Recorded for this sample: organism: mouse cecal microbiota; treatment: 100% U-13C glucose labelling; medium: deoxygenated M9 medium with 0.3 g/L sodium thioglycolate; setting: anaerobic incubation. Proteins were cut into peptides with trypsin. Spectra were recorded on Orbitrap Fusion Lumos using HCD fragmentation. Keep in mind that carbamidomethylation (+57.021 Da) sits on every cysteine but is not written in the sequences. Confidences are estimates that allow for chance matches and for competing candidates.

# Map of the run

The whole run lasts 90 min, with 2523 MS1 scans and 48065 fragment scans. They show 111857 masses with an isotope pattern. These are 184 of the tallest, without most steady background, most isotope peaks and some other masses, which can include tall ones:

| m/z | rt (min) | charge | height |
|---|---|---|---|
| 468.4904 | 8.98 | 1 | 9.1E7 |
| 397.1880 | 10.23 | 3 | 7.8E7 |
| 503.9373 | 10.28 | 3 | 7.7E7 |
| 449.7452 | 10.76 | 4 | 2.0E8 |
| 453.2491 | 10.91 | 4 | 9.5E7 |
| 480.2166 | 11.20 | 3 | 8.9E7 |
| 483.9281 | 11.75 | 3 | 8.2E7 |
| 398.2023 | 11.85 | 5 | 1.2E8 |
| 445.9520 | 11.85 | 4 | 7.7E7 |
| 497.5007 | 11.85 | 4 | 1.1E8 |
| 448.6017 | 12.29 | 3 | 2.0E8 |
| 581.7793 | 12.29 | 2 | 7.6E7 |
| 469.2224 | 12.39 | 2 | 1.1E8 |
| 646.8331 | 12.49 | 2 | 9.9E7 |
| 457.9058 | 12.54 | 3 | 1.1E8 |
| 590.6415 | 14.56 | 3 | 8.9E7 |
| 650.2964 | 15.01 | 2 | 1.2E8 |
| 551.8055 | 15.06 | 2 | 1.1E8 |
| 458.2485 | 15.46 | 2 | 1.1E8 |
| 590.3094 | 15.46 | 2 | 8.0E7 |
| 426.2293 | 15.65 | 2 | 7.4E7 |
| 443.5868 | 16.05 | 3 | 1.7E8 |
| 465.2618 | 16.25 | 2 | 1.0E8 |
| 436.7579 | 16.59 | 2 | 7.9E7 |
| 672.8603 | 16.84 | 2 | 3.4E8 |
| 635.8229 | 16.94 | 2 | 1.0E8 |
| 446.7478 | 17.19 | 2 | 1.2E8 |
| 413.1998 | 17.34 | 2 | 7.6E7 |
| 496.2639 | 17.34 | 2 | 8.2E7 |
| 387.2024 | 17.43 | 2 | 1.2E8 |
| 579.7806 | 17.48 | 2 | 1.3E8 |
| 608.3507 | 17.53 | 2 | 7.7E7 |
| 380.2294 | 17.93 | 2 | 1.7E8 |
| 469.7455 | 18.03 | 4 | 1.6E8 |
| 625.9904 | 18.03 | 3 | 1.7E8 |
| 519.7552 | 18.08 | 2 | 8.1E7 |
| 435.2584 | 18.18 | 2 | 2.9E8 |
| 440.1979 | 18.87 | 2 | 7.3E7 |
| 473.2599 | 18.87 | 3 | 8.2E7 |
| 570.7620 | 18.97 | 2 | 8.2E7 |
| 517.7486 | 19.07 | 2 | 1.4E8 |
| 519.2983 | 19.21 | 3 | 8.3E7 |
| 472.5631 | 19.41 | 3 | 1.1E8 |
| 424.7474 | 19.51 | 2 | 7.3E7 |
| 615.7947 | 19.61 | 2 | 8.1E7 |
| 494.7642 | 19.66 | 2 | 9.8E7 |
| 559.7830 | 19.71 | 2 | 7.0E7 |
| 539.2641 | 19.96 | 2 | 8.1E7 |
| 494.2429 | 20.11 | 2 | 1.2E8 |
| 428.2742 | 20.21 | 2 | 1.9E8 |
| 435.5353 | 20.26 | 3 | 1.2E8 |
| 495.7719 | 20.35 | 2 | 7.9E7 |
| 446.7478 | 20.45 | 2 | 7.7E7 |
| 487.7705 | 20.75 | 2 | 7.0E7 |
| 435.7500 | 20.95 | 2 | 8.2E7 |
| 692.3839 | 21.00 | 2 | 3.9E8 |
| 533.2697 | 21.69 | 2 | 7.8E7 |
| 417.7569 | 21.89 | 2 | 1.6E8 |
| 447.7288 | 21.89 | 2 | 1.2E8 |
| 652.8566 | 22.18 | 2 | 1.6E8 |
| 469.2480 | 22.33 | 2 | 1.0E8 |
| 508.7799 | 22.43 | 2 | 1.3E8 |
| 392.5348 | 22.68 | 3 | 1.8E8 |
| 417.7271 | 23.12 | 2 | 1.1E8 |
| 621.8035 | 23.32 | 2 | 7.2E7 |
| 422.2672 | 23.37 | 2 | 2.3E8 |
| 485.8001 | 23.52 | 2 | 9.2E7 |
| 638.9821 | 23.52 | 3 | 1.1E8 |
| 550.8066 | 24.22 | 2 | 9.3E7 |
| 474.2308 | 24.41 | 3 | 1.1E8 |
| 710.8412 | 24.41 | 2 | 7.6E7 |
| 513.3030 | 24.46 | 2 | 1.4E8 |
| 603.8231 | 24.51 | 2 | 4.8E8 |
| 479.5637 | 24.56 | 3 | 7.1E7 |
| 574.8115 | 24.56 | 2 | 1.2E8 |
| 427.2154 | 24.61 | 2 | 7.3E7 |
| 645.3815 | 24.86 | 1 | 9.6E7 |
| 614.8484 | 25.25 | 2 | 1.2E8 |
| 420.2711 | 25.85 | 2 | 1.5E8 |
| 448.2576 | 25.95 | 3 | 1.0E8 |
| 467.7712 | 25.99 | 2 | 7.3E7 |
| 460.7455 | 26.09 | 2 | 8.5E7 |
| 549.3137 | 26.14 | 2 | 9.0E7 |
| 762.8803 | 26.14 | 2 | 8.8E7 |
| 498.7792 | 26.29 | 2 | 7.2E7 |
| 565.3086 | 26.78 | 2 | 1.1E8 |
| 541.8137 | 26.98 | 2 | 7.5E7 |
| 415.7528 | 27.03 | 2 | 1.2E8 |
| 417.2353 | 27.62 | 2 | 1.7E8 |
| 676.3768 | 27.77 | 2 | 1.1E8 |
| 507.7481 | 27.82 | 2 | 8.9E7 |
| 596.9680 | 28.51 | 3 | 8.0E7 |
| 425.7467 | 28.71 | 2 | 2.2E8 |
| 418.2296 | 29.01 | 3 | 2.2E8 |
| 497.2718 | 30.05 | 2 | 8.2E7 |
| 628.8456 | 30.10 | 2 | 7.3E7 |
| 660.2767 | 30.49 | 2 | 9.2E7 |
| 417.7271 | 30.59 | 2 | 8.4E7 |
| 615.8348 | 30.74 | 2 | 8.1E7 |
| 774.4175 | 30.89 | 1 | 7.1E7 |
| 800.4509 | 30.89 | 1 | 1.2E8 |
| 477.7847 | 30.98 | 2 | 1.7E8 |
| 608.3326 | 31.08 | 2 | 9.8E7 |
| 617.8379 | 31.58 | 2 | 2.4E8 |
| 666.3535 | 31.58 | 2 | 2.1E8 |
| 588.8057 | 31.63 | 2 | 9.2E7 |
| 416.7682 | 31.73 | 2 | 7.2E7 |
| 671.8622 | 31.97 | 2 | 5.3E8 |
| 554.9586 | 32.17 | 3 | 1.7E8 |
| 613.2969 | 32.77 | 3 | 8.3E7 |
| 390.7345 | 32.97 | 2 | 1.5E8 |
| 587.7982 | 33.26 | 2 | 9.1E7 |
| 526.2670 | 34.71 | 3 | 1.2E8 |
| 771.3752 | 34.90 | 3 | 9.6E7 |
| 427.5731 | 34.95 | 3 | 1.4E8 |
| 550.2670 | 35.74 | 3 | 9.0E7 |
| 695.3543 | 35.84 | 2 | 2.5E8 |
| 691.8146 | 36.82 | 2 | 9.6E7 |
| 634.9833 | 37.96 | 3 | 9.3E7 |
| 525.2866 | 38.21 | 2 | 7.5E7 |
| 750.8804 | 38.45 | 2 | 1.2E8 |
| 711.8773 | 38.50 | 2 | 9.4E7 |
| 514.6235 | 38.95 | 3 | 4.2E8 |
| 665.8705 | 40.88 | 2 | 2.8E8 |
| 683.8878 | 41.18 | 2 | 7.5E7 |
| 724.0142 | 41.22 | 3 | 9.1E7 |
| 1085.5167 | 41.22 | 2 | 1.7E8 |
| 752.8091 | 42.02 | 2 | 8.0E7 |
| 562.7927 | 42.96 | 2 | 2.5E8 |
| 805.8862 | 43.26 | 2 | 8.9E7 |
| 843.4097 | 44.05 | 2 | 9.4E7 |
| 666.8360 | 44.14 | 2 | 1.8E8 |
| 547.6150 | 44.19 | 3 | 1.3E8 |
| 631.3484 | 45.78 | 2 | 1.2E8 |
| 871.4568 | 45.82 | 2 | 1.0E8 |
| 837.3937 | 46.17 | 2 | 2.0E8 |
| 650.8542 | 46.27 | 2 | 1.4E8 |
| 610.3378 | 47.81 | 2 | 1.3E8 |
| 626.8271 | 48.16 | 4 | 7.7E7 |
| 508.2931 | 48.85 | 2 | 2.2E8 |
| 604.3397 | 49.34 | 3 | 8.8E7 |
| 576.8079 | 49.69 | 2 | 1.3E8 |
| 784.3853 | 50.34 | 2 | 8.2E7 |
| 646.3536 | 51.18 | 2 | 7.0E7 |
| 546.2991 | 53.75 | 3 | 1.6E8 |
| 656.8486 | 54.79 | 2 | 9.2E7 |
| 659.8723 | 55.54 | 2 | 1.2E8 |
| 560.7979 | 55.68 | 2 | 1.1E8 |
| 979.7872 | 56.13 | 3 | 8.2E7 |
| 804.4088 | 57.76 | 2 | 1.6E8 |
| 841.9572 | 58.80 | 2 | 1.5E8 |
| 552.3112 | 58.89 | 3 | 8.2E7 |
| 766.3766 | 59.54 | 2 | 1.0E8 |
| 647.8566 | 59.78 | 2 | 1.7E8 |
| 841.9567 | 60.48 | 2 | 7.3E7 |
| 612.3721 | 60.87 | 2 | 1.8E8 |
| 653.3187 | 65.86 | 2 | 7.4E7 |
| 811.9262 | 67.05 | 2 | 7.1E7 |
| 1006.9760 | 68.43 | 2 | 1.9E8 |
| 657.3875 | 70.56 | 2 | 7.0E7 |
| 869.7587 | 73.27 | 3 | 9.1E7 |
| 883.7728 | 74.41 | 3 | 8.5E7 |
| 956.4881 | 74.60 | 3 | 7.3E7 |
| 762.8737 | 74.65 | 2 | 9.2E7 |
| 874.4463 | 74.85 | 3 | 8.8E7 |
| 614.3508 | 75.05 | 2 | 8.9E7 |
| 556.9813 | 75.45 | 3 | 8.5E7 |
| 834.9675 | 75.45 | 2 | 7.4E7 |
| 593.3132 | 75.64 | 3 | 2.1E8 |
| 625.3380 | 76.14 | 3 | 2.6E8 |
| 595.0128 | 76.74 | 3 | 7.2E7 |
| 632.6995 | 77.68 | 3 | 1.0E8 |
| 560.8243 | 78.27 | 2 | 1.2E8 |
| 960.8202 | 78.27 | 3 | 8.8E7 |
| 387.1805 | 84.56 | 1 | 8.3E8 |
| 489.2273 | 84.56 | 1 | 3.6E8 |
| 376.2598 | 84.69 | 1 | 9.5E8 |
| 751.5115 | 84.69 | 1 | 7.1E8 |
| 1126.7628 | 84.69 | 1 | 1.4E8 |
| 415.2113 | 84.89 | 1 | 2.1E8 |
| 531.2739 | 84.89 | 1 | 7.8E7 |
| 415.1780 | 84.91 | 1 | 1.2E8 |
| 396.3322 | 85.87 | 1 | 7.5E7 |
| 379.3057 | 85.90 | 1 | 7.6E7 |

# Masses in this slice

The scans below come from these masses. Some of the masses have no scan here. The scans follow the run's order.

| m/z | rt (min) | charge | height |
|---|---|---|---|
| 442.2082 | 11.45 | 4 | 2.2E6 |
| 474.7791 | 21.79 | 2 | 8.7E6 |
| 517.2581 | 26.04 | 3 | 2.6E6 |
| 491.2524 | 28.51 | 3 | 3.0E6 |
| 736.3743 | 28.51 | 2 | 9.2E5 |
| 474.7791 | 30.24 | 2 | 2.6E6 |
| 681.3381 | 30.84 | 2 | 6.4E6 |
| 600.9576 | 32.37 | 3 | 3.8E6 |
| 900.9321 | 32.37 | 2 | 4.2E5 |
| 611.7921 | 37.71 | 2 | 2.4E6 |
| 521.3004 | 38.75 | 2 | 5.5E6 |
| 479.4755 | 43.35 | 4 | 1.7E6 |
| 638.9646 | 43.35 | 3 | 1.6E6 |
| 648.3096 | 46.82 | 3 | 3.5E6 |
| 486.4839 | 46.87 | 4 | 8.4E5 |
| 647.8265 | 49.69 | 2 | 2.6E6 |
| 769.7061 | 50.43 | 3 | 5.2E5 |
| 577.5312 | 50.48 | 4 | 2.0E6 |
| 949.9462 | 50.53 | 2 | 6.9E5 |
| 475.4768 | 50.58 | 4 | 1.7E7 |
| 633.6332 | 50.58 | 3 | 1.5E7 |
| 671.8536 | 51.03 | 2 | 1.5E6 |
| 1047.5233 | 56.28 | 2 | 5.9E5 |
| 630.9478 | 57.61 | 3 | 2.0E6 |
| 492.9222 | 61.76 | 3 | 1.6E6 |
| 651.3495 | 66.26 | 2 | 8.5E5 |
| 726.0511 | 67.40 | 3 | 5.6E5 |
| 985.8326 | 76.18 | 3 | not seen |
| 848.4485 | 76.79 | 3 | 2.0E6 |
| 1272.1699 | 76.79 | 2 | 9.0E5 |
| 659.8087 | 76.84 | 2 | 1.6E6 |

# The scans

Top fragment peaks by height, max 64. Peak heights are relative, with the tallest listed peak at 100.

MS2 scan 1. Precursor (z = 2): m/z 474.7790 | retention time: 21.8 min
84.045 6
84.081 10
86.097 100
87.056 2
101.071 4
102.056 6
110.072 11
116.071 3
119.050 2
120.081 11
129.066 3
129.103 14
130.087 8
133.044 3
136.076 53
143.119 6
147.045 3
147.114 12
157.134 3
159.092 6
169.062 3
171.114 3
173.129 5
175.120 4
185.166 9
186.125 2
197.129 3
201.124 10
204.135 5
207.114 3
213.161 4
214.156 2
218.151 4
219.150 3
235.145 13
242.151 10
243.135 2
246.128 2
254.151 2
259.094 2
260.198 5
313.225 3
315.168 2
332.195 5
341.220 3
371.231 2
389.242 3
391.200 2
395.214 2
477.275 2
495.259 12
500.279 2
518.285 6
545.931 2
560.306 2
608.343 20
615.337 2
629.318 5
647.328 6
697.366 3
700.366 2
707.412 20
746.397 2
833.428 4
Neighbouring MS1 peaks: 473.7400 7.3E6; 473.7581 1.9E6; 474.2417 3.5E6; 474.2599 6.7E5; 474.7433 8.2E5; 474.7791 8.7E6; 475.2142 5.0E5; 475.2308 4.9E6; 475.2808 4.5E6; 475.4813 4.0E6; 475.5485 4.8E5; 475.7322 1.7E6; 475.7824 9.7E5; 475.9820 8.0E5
Identified fragments: 147.114 y1, 218.151 y2, 332.195 y3, 495.259 y4, 608.343 y5, 707.412 y6, 129.066 b2, 242.151 b3, 341.220 b4, 129.103 y1-H2O, 130.087 y1-NH3, 201.124 y2-NH3, 315.168 y3-NH3, 101.071 a2, 214.156 a3, 313.225 a4, 143.119 int. GI-CO, 171.114 int. GI, 185.166 int. IV-CO, 213.161 int. IV, 391.200 int. IYN, 84.081 imm. K-NH3, 86.097 imm. L/I, 87.056 imm. N, 136.076 imm. Y
Likeliest peptide: AGIVIYNAK (near certain, 99%)

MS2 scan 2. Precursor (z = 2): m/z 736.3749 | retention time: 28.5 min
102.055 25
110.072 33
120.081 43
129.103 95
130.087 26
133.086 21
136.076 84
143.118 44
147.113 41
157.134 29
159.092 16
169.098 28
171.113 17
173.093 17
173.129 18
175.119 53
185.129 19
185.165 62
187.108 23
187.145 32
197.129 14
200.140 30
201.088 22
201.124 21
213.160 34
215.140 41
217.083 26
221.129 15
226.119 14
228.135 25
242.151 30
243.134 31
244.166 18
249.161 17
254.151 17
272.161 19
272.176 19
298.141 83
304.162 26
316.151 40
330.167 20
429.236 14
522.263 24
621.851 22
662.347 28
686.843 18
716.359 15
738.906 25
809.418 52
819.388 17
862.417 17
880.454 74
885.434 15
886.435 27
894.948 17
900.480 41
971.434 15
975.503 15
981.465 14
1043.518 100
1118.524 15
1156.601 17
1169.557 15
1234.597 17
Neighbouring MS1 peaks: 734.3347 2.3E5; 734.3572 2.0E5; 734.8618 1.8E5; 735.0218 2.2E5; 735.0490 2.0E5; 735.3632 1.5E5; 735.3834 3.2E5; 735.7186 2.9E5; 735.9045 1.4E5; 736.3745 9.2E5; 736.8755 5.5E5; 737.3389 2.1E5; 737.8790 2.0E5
Identified fragments: 175.119 y1, 304.162 y2, 662.347 y5, 809.418 y6, 880.454 y7, 1043.518 y8, 522.263 y8++, 1156.601 y9, 686.843 y11++, 187.108 b2, 316.151 b3, 429.236 b4, 169.098 b2-H2O, 298.141 b3-H2O, 330.167 int. SEI, 102.055 imm. E, 120.081 imm. F, 136.076 imm. Y
Likeliest peptide: VSEIYAFTKEER (near certain, 99%)

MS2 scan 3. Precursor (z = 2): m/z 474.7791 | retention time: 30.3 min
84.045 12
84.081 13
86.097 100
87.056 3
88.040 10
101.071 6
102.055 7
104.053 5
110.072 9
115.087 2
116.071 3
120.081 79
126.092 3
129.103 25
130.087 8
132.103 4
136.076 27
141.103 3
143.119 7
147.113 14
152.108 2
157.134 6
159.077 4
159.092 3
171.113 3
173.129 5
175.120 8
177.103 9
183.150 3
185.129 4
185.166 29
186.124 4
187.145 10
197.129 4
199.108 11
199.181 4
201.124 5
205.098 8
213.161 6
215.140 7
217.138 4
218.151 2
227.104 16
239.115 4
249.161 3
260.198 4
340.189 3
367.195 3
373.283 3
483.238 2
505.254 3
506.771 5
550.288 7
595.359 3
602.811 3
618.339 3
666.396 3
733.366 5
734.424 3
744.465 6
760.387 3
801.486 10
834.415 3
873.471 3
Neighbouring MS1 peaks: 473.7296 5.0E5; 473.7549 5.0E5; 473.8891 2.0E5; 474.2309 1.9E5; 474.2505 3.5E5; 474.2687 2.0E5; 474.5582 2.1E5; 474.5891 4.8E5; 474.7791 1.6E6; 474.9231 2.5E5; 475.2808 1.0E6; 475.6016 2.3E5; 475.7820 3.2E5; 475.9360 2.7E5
Identified fragments: 147.113 y1, 260.198 y2, 373.283 y3, 744.465 y7, 801.486 y8, 205.098 b2, 129.103 y1-H2O, 130.087 y1-NH3, 177.103 a2, 159.077 int. SA, 185.166 int. VL-CO, 213.161 int. VL, 84.081 imm. K-NH3, 86.097 imm. L/I, 87.056 imm. N, 120.081 imm. F
Likeliest peptide: FGSANVLLK (near certain, 99%)

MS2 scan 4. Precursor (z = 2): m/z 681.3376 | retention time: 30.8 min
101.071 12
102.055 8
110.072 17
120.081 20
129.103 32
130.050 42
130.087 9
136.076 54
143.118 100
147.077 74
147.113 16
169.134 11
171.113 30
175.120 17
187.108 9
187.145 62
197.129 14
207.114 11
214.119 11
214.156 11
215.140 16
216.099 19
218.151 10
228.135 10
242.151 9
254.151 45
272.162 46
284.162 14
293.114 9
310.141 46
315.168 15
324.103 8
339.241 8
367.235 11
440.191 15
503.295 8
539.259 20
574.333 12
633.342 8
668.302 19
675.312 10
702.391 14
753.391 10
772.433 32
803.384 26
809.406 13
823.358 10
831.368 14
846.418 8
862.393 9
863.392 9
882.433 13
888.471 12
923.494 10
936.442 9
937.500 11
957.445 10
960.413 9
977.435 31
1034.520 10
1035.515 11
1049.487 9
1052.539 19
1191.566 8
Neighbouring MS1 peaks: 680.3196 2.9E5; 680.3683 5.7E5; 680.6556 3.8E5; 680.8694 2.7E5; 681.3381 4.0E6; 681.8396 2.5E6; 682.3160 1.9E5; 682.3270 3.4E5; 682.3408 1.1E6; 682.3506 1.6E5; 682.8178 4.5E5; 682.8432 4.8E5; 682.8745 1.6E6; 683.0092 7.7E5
Identified fragments: 147.077 y1, 310.141 y2, 675.312 y5, 863.392 y7, 977.435 y8, 1191.566 y10, 171.113 b2, 272.162 b3, 923.494 b9, 1052.539 b10, 130.050 y1-NH3, 293.114 y2-NH3, 960.413 y8-NH3, 254.151 b3-H2O, 367.235 b4-H2O, 1034.520 b10-H2O, 1035.515 b10-NH3, 143.118 a2, 187.145 int. IT-CO, 197.129 int. IT-H2O, 215.140 int. IT, 216.099 int. NT, 228.135 int. IN, 440.191 int. NTSH, 101.071 imm. Q, 102.055 imm. E, 110.072 imm. H, 136.076 imm. Y
Likeliest peptide: GITINTSHVEYQ (near certain, 99%)

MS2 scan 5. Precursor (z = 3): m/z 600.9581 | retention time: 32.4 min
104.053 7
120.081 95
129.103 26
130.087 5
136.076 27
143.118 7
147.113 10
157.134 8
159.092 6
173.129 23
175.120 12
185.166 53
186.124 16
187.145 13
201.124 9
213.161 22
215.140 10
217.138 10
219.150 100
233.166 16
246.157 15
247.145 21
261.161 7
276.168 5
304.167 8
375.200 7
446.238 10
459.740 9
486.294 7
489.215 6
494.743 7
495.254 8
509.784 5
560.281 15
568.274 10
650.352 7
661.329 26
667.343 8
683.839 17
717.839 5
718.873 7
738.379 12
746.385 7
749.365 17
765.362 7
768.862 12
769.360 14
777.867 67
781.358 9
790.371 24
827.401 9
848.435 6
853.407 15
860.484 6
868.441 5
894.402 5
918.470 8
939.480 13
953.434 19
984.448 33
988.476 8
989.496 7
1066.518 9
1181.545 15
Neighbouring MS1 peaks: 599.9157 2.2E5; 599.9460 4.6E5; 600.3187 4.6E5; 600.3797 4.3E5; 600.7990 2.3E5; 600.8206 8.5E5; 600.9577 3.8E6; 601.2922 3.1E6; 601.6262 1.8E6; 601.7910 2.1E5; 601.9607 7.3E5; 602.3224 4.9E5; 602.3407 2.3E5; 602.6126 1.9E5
Identified fragments: 175.120 y1, 246.157 y2, 375.200 y3, 446.238 y4, 560.281 y5, 661.329 y6, 790.371 y7, 953.434 y8, 1066.518 y9, 1181.545 y10, 683.839 y12++, 777.867 y14++, 827.401 y15++, 247.145 b2, 304.167 b3, 848.435 b8, 768.862 y14-H2O++, 769.360 b14-H2O++, 219.150 a2, 276.168 a3, 186.124 int. GK, 104.053 imm. M, 120.081 imm. F, 136.076 imm. Y
Likeliest peptide: FVGMGKDLYETNAEAR (near certain, 99%)

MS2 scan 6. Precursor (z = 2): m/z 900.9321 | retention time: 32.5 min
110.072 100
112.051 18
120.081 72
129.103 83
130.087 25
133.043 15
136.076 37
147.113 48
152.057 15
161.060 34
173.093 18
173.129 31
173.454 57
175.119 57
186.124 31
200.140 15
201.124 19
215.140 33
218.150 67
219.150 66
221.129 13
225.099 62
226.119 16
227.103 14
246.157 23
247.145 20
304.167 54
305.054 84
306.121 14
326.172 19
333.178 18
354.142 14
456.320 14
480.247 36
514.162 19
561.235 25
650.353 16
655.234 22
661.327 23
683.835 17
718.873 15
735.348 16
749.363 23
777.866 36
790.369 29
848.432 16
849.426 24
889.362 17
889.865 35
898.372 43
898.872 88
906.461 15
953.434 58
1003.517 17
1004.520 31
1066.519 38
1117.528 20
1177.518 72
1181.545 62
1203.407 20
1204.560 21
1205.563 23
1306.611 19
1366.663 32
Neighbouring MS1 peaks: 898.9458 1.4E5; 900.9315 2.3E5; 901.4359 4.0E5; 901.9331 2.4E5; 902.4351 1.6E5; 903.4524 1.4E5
Same neutral mass as scan 5, in a different charge state and at about the same time. The peaks in common include that scan's y2, y6, y7, y8, y9, y10, y12++ and y14++.
Identified fragments: 175.119 y1, 246.157 y2, 661.327 y6, 790.369 y7, 953.434 y8, 1066.519 y9, 1181.545 y10, 1366.663 y12, 683.835 y12++, 777.866 y14++, 247.145 b2, 304.167 b3, 735.348 b7, 848.432 b8, 219.150 a2, 120.081 imm. F, 136.076 imm. Y
Likeliest peptide: FVGMGKDLYETNAEAR (near certain, 99%)

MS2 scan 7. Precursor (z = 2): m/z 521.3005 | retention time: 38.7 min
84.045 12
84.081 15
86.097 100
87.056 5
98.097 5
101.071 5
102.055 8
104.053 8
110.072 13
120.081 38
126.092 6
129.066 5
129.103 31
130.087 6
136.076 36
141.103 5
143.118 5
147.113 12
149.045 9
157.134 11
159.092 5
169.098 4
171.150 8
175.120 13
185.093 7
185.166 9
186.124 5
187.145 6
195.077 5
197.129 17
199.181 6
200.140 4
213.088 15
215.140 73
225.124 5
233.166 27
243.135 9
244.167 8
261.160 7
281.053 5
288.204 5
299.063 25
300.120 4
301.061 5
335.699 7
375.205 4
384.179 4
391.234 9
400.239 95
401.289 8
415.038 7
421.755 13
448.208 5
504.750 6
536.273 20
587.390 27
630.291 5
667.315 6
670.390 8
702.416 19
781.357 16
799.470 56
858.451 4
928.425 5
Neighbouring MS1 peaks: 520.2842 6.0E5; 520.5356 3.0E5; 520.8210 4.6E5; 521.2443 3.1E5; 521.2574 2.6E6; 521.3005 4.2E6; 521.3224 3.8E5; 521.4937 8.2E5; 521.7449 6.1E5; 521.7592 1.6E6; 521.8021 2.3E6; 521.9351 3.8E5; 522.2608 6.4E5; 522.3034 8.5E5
Identified fragments: 175.120 y1, 288.204 y2, 401.289 y3, 587.390 y5, 702.416 y6, 799.470 y7, 400.239 y7++, 243.135 b2, 391.234 y7-H2O++, 225.124 b2-H2O, 102.055 a1, 215.140 a2, 185.093 int. PD-CO, 213.088 int. PD, 300.120 int. PDS, 84.045 imm. E-H2O, 86.097 imm. L/I
Likeliest peptide: EIPDSVILR (near certain, 99%)

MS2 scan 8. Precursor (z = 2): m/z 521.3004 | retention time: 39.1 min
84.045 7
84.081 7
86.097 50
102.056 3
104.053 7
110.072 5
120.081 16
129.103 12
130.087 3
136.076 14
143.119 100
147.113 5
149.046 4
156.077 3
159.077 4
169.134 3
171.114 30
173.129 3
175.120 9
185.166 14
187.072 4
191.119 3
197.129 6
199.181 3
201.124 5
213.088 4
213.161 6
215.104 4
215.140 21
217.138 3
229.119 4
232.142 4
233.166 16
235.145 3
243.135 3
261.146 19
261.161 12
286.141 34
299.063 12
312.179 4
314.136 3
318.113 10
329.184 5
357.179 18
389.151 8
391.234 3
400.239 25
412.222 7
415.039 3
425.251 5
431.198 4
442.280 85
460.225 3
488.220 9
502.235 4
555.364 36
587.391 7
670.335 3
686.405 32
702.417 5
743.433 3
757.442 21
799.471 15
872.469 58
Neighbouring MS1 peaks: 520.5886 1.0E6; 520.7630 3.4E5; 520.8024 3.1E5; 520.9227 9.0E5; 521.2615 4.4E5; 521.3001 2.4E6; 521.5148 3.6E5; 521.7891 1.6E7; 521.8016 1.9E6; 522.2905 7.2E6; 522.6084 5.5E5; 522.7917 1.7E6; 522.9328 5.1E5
Same precursor as scan 7 and at about the same time. Recurring here: that scan's b2, y1, y5, y6, y7 and y7++.
Identified fragments: 175.120 y1, 587.391 y5, 702.417 y6, 799.471 y7, 400.239 y7++, 243.135 b2, 391.234 y7-H2O++, 102.056 a1, 215.140 a2, 84.045 imm. E-H2O, 86.097 imm. L/I
Likeliest peptide: EIPDSVILR (very likely, 95%)
Probably co-isolated: AVDAMIPIGR, 2+, precursor 521.79. Ions: 171.114 b2, 232.142 y2, 286.141 b3, 357.179 b4, 442.280 y4, 488.220 b5, 555.364 y5, 686.405 y6, 757.442 y7, 872.469 y8

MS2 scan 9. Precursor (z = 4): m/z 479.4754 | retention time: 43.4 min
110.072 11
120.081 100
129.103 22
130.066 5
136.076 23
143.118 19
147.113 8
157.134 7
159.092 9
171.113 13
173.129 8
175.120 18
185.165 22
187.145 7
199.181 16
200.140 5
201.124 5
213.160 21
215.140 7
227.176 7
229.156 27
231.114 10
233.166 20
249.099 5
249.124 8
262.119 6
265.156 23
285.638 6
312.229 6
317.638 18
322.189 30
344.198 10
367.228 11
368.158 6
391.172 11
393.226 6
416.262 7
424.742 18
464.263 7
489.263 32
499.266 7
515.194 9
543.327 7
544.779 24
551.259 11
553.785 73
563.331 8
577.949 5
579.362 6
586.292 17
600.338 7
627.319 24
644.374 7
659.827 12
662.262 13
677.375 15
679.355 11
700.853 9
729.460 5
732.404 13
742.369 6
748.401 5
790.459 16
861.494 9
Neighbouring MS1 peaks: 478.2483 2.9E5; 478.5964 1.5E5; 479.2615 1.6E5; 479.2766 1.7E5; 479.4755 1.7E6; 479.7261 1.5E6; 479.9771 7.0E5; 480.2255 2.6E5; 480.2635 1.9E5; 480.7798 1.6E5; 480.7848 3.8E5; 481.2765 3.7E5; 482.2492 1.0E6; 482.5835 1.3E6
Identified fragments: 175.120 y1, 322.189 y2, 393.226 y3, 464.263 y4, 367.228 y6++, 424.742 y7++, 489.263 y8++, 553.785 y9++, 627.319 y10++, 700.853 y11++, 368.158 b3, 515.194 b4, 662.262 b5, 544.779 y9-H2O++, 110.072 imm. H, 120.081 imm. F
Likeliest peptide: TEHM(+15.99)FFEEDRIAAFR (near certain, 99%)

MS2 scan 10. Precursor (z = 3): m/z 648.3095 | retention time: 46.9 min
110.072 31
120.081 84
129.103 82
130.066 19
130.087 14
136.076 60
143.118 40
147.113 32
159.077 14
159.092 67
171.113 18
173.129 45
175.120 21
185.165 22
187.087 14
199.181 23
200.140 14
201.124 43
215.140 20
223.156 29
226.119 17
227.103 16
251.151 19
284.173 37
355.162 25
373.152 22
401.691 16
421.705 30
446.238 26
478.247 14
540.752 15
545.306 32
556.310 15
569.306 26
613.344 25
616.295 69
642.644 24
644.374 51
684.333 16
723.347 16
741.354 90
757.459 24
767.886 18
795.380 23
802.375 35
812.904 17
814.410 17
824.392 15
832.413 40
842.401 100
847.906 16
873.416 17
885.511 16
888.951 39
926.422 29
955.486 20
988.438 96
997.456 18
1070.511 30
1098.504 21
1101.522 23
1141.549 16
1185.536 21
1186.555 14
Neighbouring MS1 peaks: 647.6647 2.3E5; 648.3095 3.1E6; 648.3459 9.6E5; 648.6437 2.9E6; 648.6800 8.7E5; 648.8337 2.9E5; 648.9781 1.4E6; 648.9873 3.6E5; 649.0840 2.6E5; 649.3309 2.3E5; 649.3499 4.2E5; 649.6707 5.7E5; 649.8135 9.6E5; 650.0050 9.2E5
Identified fragments: 147.113 y1, 284.173 y2, 569.306 y5, 684.333 y6, 741.354 y7, 842.401 y8, 421.705 y8++, 955.486 y9, 478.247 y9++, 1070.511 y10, 1141.549 y11, 187.087 b3++, 616.295 b6, 802.375 b7, 401.691 b7++, 873.416 b8, 988.438 b9, 1101.522 b10, 129.103 y1-H2O, 130.087 y1-NH3, 723.347 y7-H2O, 824.392 y8-H2O, 355.162 b3-H2O, 1185.536 b11-NH3, 143.118 int. GL-CO, 159.077 int. TG, 171.113 int. GL, 215.140 int. LT, 373.152 int. WAD, 110.072 imm. H, 159.092 imm. W
Likeliest peptide: KEDGSVWADLTGDGLDHK (near certain, 99%)
Probably co-isolated: ENKIEFAPEQIVVGNGAK, 3+, precursor 648.35. Ions: 446.238 y5, 545.306 y6, 644.374 y7, 757.459 y8, 885.511 y9

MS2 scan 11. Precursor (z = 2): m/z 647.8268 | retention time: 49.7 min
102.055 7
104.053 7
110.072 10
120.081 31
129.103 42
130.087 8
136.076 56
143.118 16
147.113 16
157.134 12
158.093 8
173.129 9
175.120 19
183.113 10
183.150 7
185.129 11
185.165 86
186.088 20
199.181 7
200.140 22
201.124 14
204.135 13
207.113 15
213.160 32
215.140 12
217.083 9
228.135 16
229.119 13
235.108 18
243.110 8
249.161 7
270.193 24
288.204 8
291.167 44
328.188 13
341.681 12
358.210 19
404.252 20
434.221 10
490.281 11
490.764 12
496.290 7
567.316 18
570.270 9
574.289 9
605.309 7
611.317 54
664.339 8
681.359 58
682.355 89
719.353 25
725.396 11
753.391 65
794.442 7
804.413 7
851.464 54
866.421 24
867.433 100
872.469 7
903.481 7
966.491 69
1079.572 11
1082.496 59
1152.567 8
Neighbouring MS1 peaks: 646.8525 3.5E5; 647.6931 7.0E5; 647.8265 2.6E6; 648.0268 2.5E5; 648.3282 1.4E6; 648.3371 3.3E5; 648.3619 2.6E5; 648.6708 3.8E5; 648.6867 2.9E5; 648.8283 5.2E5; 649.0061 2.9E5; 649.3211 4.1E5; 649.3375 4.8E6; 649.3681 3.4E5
Identified fragments: 175.120 y1, 288.204 y2, 490.281 y4, 605.309 y5, 719.353 y6, 866.421 y7, 1082.496 y9, 213.160 b2, 328.188 b3, 158.093 y1-NH3, 270.193 y2-H2O, 185.165 a2, 104.053 imm. M, 120.081 imm. F
Likeliest peptide: VLDTFNDMALR (near certain, 99%)

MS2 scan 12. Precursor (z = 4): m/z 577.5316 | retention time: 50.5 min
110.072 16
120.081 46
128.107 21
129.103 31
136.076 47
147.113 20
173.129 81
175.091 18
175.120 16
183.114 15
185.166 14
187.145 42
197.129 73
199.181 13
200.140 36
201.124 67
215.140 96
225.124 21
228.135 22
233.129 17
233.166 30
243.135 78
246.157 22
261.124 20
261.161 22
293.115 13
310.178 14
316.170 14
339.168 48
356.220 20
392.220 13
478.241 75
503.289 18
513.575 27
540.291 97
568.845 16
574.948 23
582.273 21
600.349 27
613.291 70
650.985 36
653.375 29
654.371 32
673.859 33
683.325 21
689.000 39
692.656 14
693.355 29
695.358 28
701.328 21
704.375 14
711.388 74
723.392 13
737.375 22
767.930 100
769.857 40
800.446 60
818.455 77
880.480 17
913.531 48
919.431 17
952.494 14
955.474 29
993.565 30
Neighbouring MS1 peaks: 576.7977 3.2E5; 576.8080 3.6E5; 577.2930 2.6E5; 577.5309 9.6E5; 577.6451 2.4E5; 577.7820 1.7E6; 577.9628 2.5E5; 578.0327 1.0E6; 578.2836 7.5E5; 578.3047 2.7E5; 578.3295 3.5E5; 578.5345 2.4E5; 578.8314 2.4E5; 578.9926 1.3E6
Identified fragments: 175.120 y1, 246.157 y2, 701.328 y12++, 769.857 y13++, 513.575 y13+++, 574.948 y15+++, 919.431 y16++, 613.291 y16+++, 650.985 y17+++, 689.000 y18+++, 243.135 b2, 225.124 b2-H2O, 339.168 b3-H2O, 215.140 a2, 110.072 imm. H
Likeliest peptide: ELNLDAIHDTVHEMAKDEAR (very likely, 90%)

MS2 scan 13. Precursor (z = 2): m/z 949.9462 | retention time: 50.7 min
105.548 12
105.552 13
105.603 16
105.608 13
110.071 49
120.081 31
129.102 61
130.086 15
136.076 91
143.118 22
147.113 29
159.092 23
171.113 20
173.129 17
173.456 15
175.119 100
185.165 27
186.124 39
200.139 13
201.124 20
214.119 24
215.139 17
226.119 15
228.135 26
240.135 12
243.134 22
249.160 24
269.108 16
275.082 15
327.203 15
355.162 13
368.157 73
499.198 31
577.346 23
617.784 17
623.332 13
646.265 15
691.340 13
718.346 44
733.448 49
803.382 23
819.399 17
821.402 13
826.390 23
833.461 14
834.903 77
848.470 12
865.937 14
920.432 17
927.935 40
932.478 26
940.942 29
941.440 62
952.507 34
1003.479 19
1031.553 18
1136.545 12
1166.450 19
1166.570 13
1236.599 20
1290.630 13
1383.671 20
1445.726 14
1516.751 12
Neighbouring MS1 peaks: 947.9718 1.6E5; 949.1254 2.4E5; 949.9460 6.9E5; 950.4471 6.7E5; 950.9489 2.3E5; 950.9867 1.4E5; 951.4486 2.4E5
Compared with scan 9, this peptide measures about 15.99 Da lighter. Shared peaks include scan 9's b3 and y1. Moved by the same mass: scan 9's b4 to 499.198, b5 to 646.265.
Identified fragments: 175.119 y1, 577.346 y5, 733.448 y6, 848.470 y7, 834.903 y13++, 368.157 b3, 499.198 b4, 646.265 b5, 1166.450 b9, 1236.599 y10-NH3, 1383.671 y11-NH3, 826.390 y13-NH3++, 940.942 parent-H2O++, 941.440 parent-NH3++, 110.071 imm. H, 120.081 imm. F
Likeliest peptide: TEHMFFEEDRIAAFR (near certain, 99%)

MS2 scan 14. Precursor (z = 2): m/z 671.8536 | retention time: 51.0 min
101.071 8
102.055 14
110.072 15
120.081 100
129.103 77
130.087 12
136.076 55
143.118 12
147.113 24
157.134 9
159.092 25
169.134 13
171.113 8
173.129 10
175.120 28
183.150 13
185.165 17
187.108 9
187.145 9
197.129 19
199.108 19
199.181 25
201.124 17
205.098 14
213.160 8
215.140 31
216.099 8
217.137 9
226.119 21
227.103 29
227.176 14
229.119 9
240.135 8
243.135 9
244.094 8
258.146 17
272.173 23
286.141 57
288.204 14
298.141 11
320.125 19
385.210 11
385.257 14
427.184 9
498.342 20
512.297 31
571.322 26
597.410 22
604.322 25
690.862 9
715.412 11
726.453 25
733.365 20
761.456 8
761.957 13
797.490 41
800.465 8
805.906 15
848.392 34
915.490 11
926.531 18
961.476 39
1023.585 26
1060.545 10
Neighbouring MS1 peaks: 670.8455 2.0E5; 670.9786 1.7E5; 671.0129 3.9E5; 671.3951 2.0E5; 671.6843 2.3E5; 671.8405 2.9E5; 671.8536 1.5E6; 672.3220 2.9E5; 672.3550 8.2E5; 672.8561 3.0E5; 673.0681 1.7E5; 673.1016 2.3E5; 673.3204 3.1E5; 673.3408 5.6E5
Identified fragments: 175.120 y1, 272.173 y2, 385.257 y3, 498.342 y4, 597.410 y5, 726.453 y6, 797.490 y7, 926.531 y8, 1023.585 y9, 512.297 y9++, 205.098 b2, 320.125 b3, 298.141 int. PEA, 427.184 int. PEAE, 102.055 imm. E, 120.081 imm. F
Likeliest peptide: FGDPEAEVILPR (near certain, 99%)

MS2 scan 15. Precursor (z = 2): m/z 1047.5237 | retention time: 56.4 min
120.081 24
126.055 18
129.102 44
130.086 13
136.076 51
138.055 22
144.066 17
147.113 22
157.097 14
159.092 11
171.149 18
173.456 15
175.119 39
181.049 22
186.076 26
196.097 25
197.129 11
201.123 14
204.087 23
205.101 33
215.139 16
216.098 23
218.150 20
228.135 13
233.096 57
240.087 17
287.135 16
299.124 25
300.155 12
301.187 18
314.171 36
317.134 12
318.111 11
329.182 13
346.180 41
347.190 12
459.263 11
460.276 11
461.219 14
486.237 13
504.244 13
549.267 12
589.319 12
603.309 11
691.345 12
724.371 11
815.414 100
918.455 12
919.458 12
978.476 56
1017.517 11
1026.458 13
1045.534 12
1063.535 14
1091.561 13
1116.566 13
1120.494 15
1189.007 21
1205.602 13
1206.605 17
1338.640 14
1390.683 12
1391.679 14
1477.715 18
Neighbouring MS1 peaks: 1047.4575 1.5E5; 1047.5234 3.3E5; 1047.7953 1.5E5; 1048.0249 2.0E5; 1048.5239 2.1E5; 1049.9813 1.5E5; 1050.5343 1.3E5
Identified fragments: 147.113 y1, 218.150 y2, 347.190 y3, 460.276 y4, 589.319 y5, 815.414 y7, 978.476 y8, 1091.561 y9, 1205.602 y10, 603.309 y10++, 1390.683 y12, 1477.715 y13, 233.096 b2, 346.180 b3, 459.263 b4, 1116.566 b11, 129.102 y1-H2O, 130.086 y1-NH3, 201.123 y2-NH3, 329.182 y3-H2O, 205.101 a2, 216.098 int. ASG, 228.135 int. NI, 314.171 int. IEA, 136.076 imm. Y, 1206.605 y10 iso1, 1391.679 y12 iso1
Likeliest peptide: TMILSASGQNIYPEEIEAK (near certain, 99%)

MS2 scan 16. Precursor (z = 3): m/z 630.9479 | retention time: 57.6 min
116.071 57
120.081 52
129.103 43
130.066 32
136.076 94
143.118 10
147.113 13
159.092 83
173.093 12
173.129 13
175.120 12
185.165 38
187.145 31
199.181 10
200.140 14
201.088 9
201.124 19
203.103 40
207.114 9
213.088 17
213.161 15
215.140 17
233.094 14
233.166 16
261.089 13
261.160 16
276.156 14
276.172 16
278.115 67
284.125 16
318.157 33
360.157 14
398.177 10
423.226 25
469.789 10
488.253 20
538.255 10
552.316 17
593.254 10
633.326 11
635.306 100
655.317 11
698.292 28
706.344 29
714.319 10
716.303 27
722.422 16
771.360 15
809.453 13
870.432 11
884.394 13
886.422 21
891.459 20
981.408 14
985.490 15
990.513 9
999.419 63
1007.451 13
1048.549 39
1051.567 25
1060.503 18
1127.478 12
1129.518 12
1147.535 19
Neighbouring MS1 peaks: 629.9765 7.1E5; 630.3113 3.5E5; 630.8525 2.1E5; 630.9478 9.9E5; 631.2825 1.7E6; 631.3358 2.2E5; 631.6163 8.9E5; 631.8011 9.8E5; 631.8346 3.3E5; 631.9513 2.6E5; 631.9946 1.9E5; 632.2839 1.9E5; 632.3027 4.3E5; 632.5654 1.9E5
Identified fragments: 276.156 y2, 423.226 y3, 538.255 y4, 635.306 y5, 318.157 y5++, 706.344 y6, 1007.451 y8, 716.303 b5, 884.394 b7, 999.419 b8, 593.254 b9++, 698.292 b5-H2O, 398.177 b6-H2O++, 981.408 b8-H2O, 284.125 int. DPA, 360.157 int. PDF, 488.253 int. PDFK, 120.081 imm. F, 159.092 imm. W
Likeliest peptide: EWREDPADWAPDFKE (near certain, 99%)

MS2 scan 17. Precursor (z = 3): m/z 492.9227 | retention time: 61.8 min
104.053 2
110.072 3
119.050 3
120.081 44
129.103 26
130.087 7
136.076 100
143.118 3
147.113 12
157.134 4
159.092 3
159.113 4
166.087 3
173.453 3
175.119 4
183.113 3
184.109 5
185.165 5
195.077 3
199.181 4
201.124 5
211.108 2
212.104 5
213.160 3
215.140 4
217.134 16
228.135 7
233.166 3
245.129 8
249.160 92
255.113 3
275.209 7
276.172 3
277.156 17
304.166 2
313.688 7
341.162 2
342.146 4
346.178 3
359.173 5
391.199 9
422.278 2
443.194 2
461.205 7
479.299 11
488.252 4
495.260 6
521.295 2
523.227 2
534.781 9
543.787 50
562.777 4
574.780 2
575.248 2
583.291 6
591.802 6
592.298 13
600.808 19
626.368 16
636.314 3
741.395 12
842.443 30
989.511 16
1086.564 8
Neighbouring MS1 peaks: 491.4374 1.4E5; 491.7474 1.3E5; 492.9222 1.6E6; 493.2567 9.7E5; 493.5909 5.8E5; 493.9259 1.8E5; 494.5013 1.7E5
Identified fragments: 147.113 y1, 275.209 y2, 422.278 y3, 479.299 y4, 626.368 y5, 313.688 y5++, 741.395 y6, 842.443 y7, 989.511 y8, 495.260 y8++, 1086.564 y9, 543.787 y9++, 600.808 y10++, 277.156 b2, 391.199 b3, 488.252 b4, 129.103 y1-H2O, 130.087 y1-NH3, 534.781 y9-H2O++, 591.802 y10-H2O++, 592.298 y10-NH3++, 249.160 a2, 184.109 int. NP-CO, 212.104 int. NP, 217.134 int. PF-CO, 228.135 int. IN, 245.129 int. PF, 276.172 int. FK, 346.178 int. PFT, 359.173 int. NPF, 461.205 int. PFTD, 120.081 imm. F, 136.076 imm. Y
Likeliest peptide: YINPFTDFGFKK (near certain, 99%)

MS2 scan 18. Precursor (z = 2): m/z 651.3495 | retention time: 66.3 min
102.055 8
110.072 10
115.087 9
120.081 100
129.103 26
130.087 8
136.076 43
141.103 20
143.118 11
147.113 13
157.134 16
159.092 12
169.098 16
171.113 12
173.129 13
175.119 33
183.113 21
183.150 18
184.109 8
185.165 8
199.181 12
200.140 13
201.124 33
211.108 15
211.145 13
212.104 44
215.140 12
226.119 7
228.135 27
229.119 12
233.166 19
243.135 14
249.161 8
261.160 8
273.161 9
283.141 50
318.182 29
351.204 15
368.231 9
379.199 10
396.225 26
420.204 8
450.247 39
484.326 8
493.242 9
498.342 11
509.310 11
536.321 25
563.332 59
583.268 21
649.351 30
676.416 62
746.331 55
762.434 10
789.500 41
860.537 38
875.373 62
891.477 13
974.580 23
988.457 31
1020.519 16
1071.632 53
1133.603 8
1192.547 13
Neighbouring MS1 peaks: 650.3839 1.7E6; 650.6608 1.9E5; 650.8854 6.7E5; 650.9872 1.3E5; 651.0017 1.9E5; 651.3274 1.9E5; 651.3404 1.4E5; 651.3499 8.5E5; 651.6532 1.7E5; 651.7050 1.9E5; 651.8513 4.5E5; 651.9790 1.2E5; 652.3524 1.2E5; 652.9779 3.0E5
Identified fragments: 175.119 y1, 649.351 y5, 762.434 y6, 891.477 y7, 1020.519 y8, 1133.603 y9, 169.098 b2, 141.103 a2, 102.055 imm. E, 120.081 imm. F
Likeliest peptide: APLEELPMFVR (near certain, 99%)
Probably co-isolated: INPNALIIGFAR, 2+, precursor 649.88. Ions: 228.135 b2, 450.247 y4, 563.332 y5, 676.416 y6, 789.500 y7, 860.537 y8, 974.580 y9, 1071.632 y10

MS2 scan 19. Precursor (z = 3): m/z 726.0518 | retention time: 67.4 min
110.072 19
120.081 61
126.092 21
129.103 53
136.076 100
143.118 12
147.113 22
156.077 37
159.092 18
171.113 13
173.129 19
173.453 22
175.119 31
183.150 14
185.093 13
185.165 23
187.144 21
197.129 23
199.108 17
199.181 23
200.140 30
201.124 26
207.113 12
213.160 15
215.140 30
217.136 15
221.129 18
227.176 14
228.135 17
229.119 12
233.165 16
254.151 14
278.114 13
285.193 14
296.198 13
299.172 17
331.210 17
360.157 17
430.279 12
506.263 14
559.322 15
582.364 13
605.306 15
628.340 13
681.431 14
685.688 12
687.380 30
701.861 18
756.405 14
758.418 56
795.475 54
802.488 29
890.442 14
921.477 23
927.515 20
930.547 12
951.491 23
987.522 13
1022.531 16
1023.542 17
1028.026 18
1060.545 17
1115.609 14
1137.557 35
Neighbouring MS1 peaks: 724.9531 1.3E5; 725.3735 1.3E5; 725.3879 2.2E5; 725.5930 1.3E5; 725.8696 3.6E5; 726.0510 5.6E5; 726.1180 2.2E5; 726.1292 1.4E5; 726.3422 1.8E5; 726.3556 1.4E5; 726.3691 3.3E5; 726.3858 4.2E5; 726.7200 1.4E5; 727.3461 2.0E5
Identified fragments: 175.119 y1, 331.210 y3, 430.279 y4, 559.322 y5, 687.380 y6, 758.418 y7, 921.477 y8, 1022.531 y9, 1137.557 y10, 285.193 b3, 582.364 b6, 681.431 b7, 795.475 b8, 628.340 b12++, 254.151 int. GVP, 360.157 int. PFD, 120.081 imm. F, 136.076 imm. Y, 1023.542 y9 iso1
Likeliest peptide: KGVPSIVNPFDTYAQEVGVR (near certain, 99%)

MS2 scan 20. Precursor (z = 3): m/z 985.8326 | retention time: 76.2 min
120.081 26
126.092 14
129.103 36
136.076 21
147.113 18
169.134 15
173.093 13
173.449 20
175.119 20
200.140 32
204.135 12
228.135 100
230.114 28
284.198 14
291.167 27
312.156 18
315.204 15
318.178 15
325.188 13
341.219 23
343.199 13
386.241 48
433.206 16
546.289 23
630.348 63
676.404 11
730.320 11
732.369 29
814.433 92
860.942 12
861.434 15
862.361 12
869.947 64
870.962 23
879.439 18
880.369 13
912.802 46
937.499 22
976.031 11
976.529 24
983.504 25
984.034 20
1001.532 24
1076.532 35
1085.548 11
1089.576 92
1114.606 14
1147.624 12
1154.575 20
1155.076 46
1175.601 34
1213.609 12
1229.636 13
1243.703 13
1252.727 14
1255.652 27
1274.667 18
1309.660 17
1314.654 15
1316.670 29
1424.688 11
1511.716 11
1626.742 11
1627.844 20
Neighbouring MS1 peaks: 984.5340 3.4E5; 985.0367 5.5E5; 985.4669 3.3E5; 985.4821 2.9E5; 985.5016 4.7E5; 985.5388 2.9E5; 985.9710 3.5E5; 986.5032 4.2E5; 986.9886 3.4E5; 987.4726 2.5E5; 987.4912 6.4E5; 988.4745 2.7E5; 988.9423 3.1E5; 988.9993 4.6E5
Identified fragments: no assignments
Likeliest peptide: unknown

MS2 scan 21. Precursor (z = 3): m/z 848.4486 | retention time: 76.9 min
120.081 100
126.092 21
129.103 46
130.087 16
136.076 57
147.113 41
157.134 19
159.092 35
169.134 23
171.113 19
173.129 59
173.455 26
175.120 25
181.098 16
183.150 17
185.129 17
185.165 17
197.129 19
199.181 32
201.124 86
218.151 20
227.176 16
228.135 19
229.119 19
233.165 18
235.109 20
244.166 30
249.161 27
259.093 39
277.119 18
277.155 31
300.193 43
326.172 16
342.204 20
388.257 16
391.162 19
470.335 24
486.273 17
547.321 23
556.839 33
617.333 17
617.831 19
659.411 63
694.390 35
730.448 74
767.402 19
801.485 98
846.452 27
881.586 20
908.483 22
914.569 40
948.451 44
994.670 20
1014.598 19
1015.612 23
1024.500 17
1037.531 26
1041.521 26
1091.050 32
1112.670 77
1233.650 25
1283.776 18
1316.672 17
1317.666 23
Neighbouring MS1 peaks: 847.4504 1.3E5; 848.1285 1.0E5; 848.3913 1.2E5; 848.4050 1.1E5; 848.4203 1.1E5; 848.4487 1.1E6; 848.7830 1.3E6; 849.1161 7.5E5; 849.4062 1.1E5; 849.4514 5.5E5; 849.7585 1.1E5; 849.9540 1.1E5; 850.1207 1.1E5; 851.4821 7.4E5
Identified fragments: 147.113 y1, 218.151 y2, 388.257 y4, 659.411 y7, 730.448 y8, 801.485 y9, 914.569 y10, 1015.612 y11, 1112.670 y12, 556.839 y12++, 201.124 b2, 300.193 b3, 486.273 b4, 1041.521 b10, 129.103 y1-H2O, 130.087 y1-NH3, 1024.500 b10-NH3, 173.129 a2, 157.134 int. LA-CO, 171.113 int. AV, 185.129 int. LA, 277.119 int. FE, 391.162 int. FEN, 120.081 imm. F, 159.092 imm. W
Likeliest peptide: TVVWNGPMGVFENPTLAAGTIAVAK (likely, 75%)

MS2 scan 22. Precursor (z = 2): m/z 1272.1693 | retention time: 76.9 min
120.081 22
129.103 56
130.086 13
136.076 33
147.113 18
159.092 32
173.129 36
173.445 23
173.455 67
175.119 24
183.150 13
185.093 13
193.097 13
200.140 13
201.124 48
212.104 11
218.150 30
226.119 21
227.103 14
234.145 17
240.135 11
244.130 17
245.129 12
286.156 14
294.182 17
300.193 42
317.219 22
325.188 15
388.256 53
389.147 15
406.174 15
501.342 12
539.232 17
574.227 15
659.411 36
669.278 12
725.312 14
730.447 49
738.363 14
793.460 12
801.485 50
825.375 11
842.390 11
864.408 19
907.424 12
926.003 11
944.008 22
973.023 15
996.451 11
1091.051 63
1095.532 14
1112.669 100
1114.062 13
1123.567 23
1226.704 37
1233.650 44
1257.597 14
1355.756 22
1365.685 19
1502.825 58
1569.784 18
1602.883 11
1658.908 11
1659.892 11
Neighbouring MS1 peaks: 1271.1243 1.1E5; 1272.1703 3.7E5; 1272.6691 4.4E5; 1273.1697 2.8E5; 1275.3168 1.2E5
Identified fragments: 147.113 y1, 218.150 y2, 317.219 y3, 388.256 y4, 501.342 y5, 659.411 y7, 730.447 y8, 801.485 y9, 1112.669 y12, 1226.704 y13, 1355.756 y14, 1502.825 y15, 1658.908 y17, 944.008 y19++, 201.124 b2, 300.193 b3, 129.103 y1-H2O, 130.086 y1-NH3, 200.140 y2-H2O, 1114.062 y22-NH3++, 173.129 a2, 212.104 int. NP, 286.156 int. VW, 120.081 imm. F, 159.092 imm. W
Likeliest peptide: TVVWNGPMGVFENPTLAAGTIAVAK (likely, 75%)

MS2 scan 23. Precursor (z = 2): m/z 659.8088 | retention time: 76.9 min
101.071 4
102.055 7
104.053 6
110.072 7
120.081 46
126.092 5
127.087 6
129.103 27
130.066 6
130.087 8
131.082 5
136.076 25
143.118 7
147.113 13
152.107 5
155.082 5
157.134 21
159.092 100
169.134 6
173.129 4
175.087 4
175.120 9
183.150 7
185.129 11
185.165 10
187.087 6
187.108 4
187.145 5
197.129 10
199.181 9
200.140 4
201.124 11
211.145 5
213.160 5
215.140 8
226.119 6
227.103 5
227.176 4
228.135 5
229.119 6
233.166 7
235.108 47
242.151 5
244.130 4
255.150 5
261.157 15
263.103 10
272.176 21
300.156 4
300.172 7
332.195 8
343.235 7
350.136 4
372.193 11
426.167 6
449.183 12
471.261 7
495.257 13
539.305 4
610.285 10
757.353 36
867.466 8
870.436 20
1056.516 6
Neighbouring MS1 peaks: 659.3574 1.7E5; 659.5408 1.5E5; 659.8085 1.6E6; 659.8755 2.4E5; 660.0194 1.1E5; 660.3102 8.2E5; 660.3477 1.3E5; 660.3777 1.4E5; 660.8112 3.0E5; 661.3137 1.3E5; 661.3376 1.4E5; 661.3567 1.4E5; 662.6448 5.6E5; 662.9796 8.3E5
Identified fragments: 147.113 y1, 261.157 y2, 332.195 y3, 495.257 y4, 610.285 y5, 757.353 y6, 870.436 y7, 1056.516 y8, 263.103 b2, 449.183 b3, 129.103 y1-H2O, 130.087 y1-NH3, 244.130 y2-NH3, 235.108 a2, 272.176 int. WI-CO, 300.172 int. WI, 350.136 int. DYA, 426.167 int. FDY, 120.081 imm. F, 136.076 imm. Y, 159.092 imm. W
Likeliest peptide: DFWIFDYANK (near certain, 99%)

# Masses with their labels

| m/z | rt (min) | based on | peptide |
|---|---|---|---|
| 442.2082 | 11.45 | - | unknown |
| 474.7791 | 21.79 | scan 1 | AGIVIYNAK |
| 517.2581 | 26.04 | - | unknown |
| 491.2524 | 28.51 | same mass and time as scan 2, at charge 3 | VSEIYAFTKEER |
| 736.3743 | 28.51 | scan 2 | VSEIYAFTKEER |
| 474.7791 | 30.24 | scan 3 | FGSANVLLK |
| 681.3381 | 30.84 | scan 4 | GITINTSHVEYQ |
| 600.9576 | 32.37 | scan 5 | FVGMGKDLYETNAEAR |
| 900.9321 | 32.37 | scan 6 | FVGMGKDLYETNAEAR |
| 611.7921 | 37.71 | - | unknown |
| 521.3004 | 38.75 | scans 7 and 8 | EIPDSVILR |
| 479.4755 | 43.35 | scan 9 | TEHM(+15.99)FFEEDRIAAFR |
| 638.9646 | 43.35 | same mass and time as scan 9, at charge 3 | TEHM(+15.99)FFEEDRIAAFR |
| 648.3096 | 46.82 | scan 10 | KEDGSVWADLTGDGLDHK |
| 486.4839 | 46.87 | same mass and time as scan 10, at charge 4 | KEDGSVWADLTGDGLDHK |
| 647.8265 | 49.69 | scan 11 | VLDTFNDMALR |
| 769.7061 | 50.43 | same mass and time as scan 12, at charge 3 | ELNLDAIHDTVHEMAKDEAR |
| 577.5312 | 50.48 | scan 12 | ELNLDAIHDTVHEMAKDEAR |
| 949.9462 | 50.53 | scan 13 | TEHMFFEEDRIAAFR |
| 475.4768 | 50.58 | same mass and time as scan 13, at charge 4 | TEHMFFEEDRIAAFR |
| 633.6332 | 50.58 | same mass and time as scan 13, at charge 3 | TEHMFFEEDRIAAFR |
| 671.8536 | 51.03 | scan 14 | FGDPEAEVILPR |
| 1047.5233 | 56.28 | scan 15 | TMILSASGQNIYPEEIEAK |
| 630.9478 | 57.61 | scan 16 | EWREDPADWAPDFKE |
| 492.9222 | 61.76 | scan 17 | YINPFTDFGFKK |
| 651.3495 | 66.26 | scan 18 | APLEELPMFVR |
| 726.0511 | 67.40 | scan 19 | KGVPSIVNPFDTYAQEVGVR |
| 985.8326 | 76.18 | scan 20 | unknown |
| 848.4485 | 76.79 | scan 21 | TVVWNGPMGVFENPTLAAGTIAVAK (uncertain) |
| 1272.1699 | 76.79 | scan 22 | TVVWNGPMGVFENPTLAAGTIAVAK (uncertain) |
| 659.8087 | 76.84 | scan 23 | DFWIFDYANK |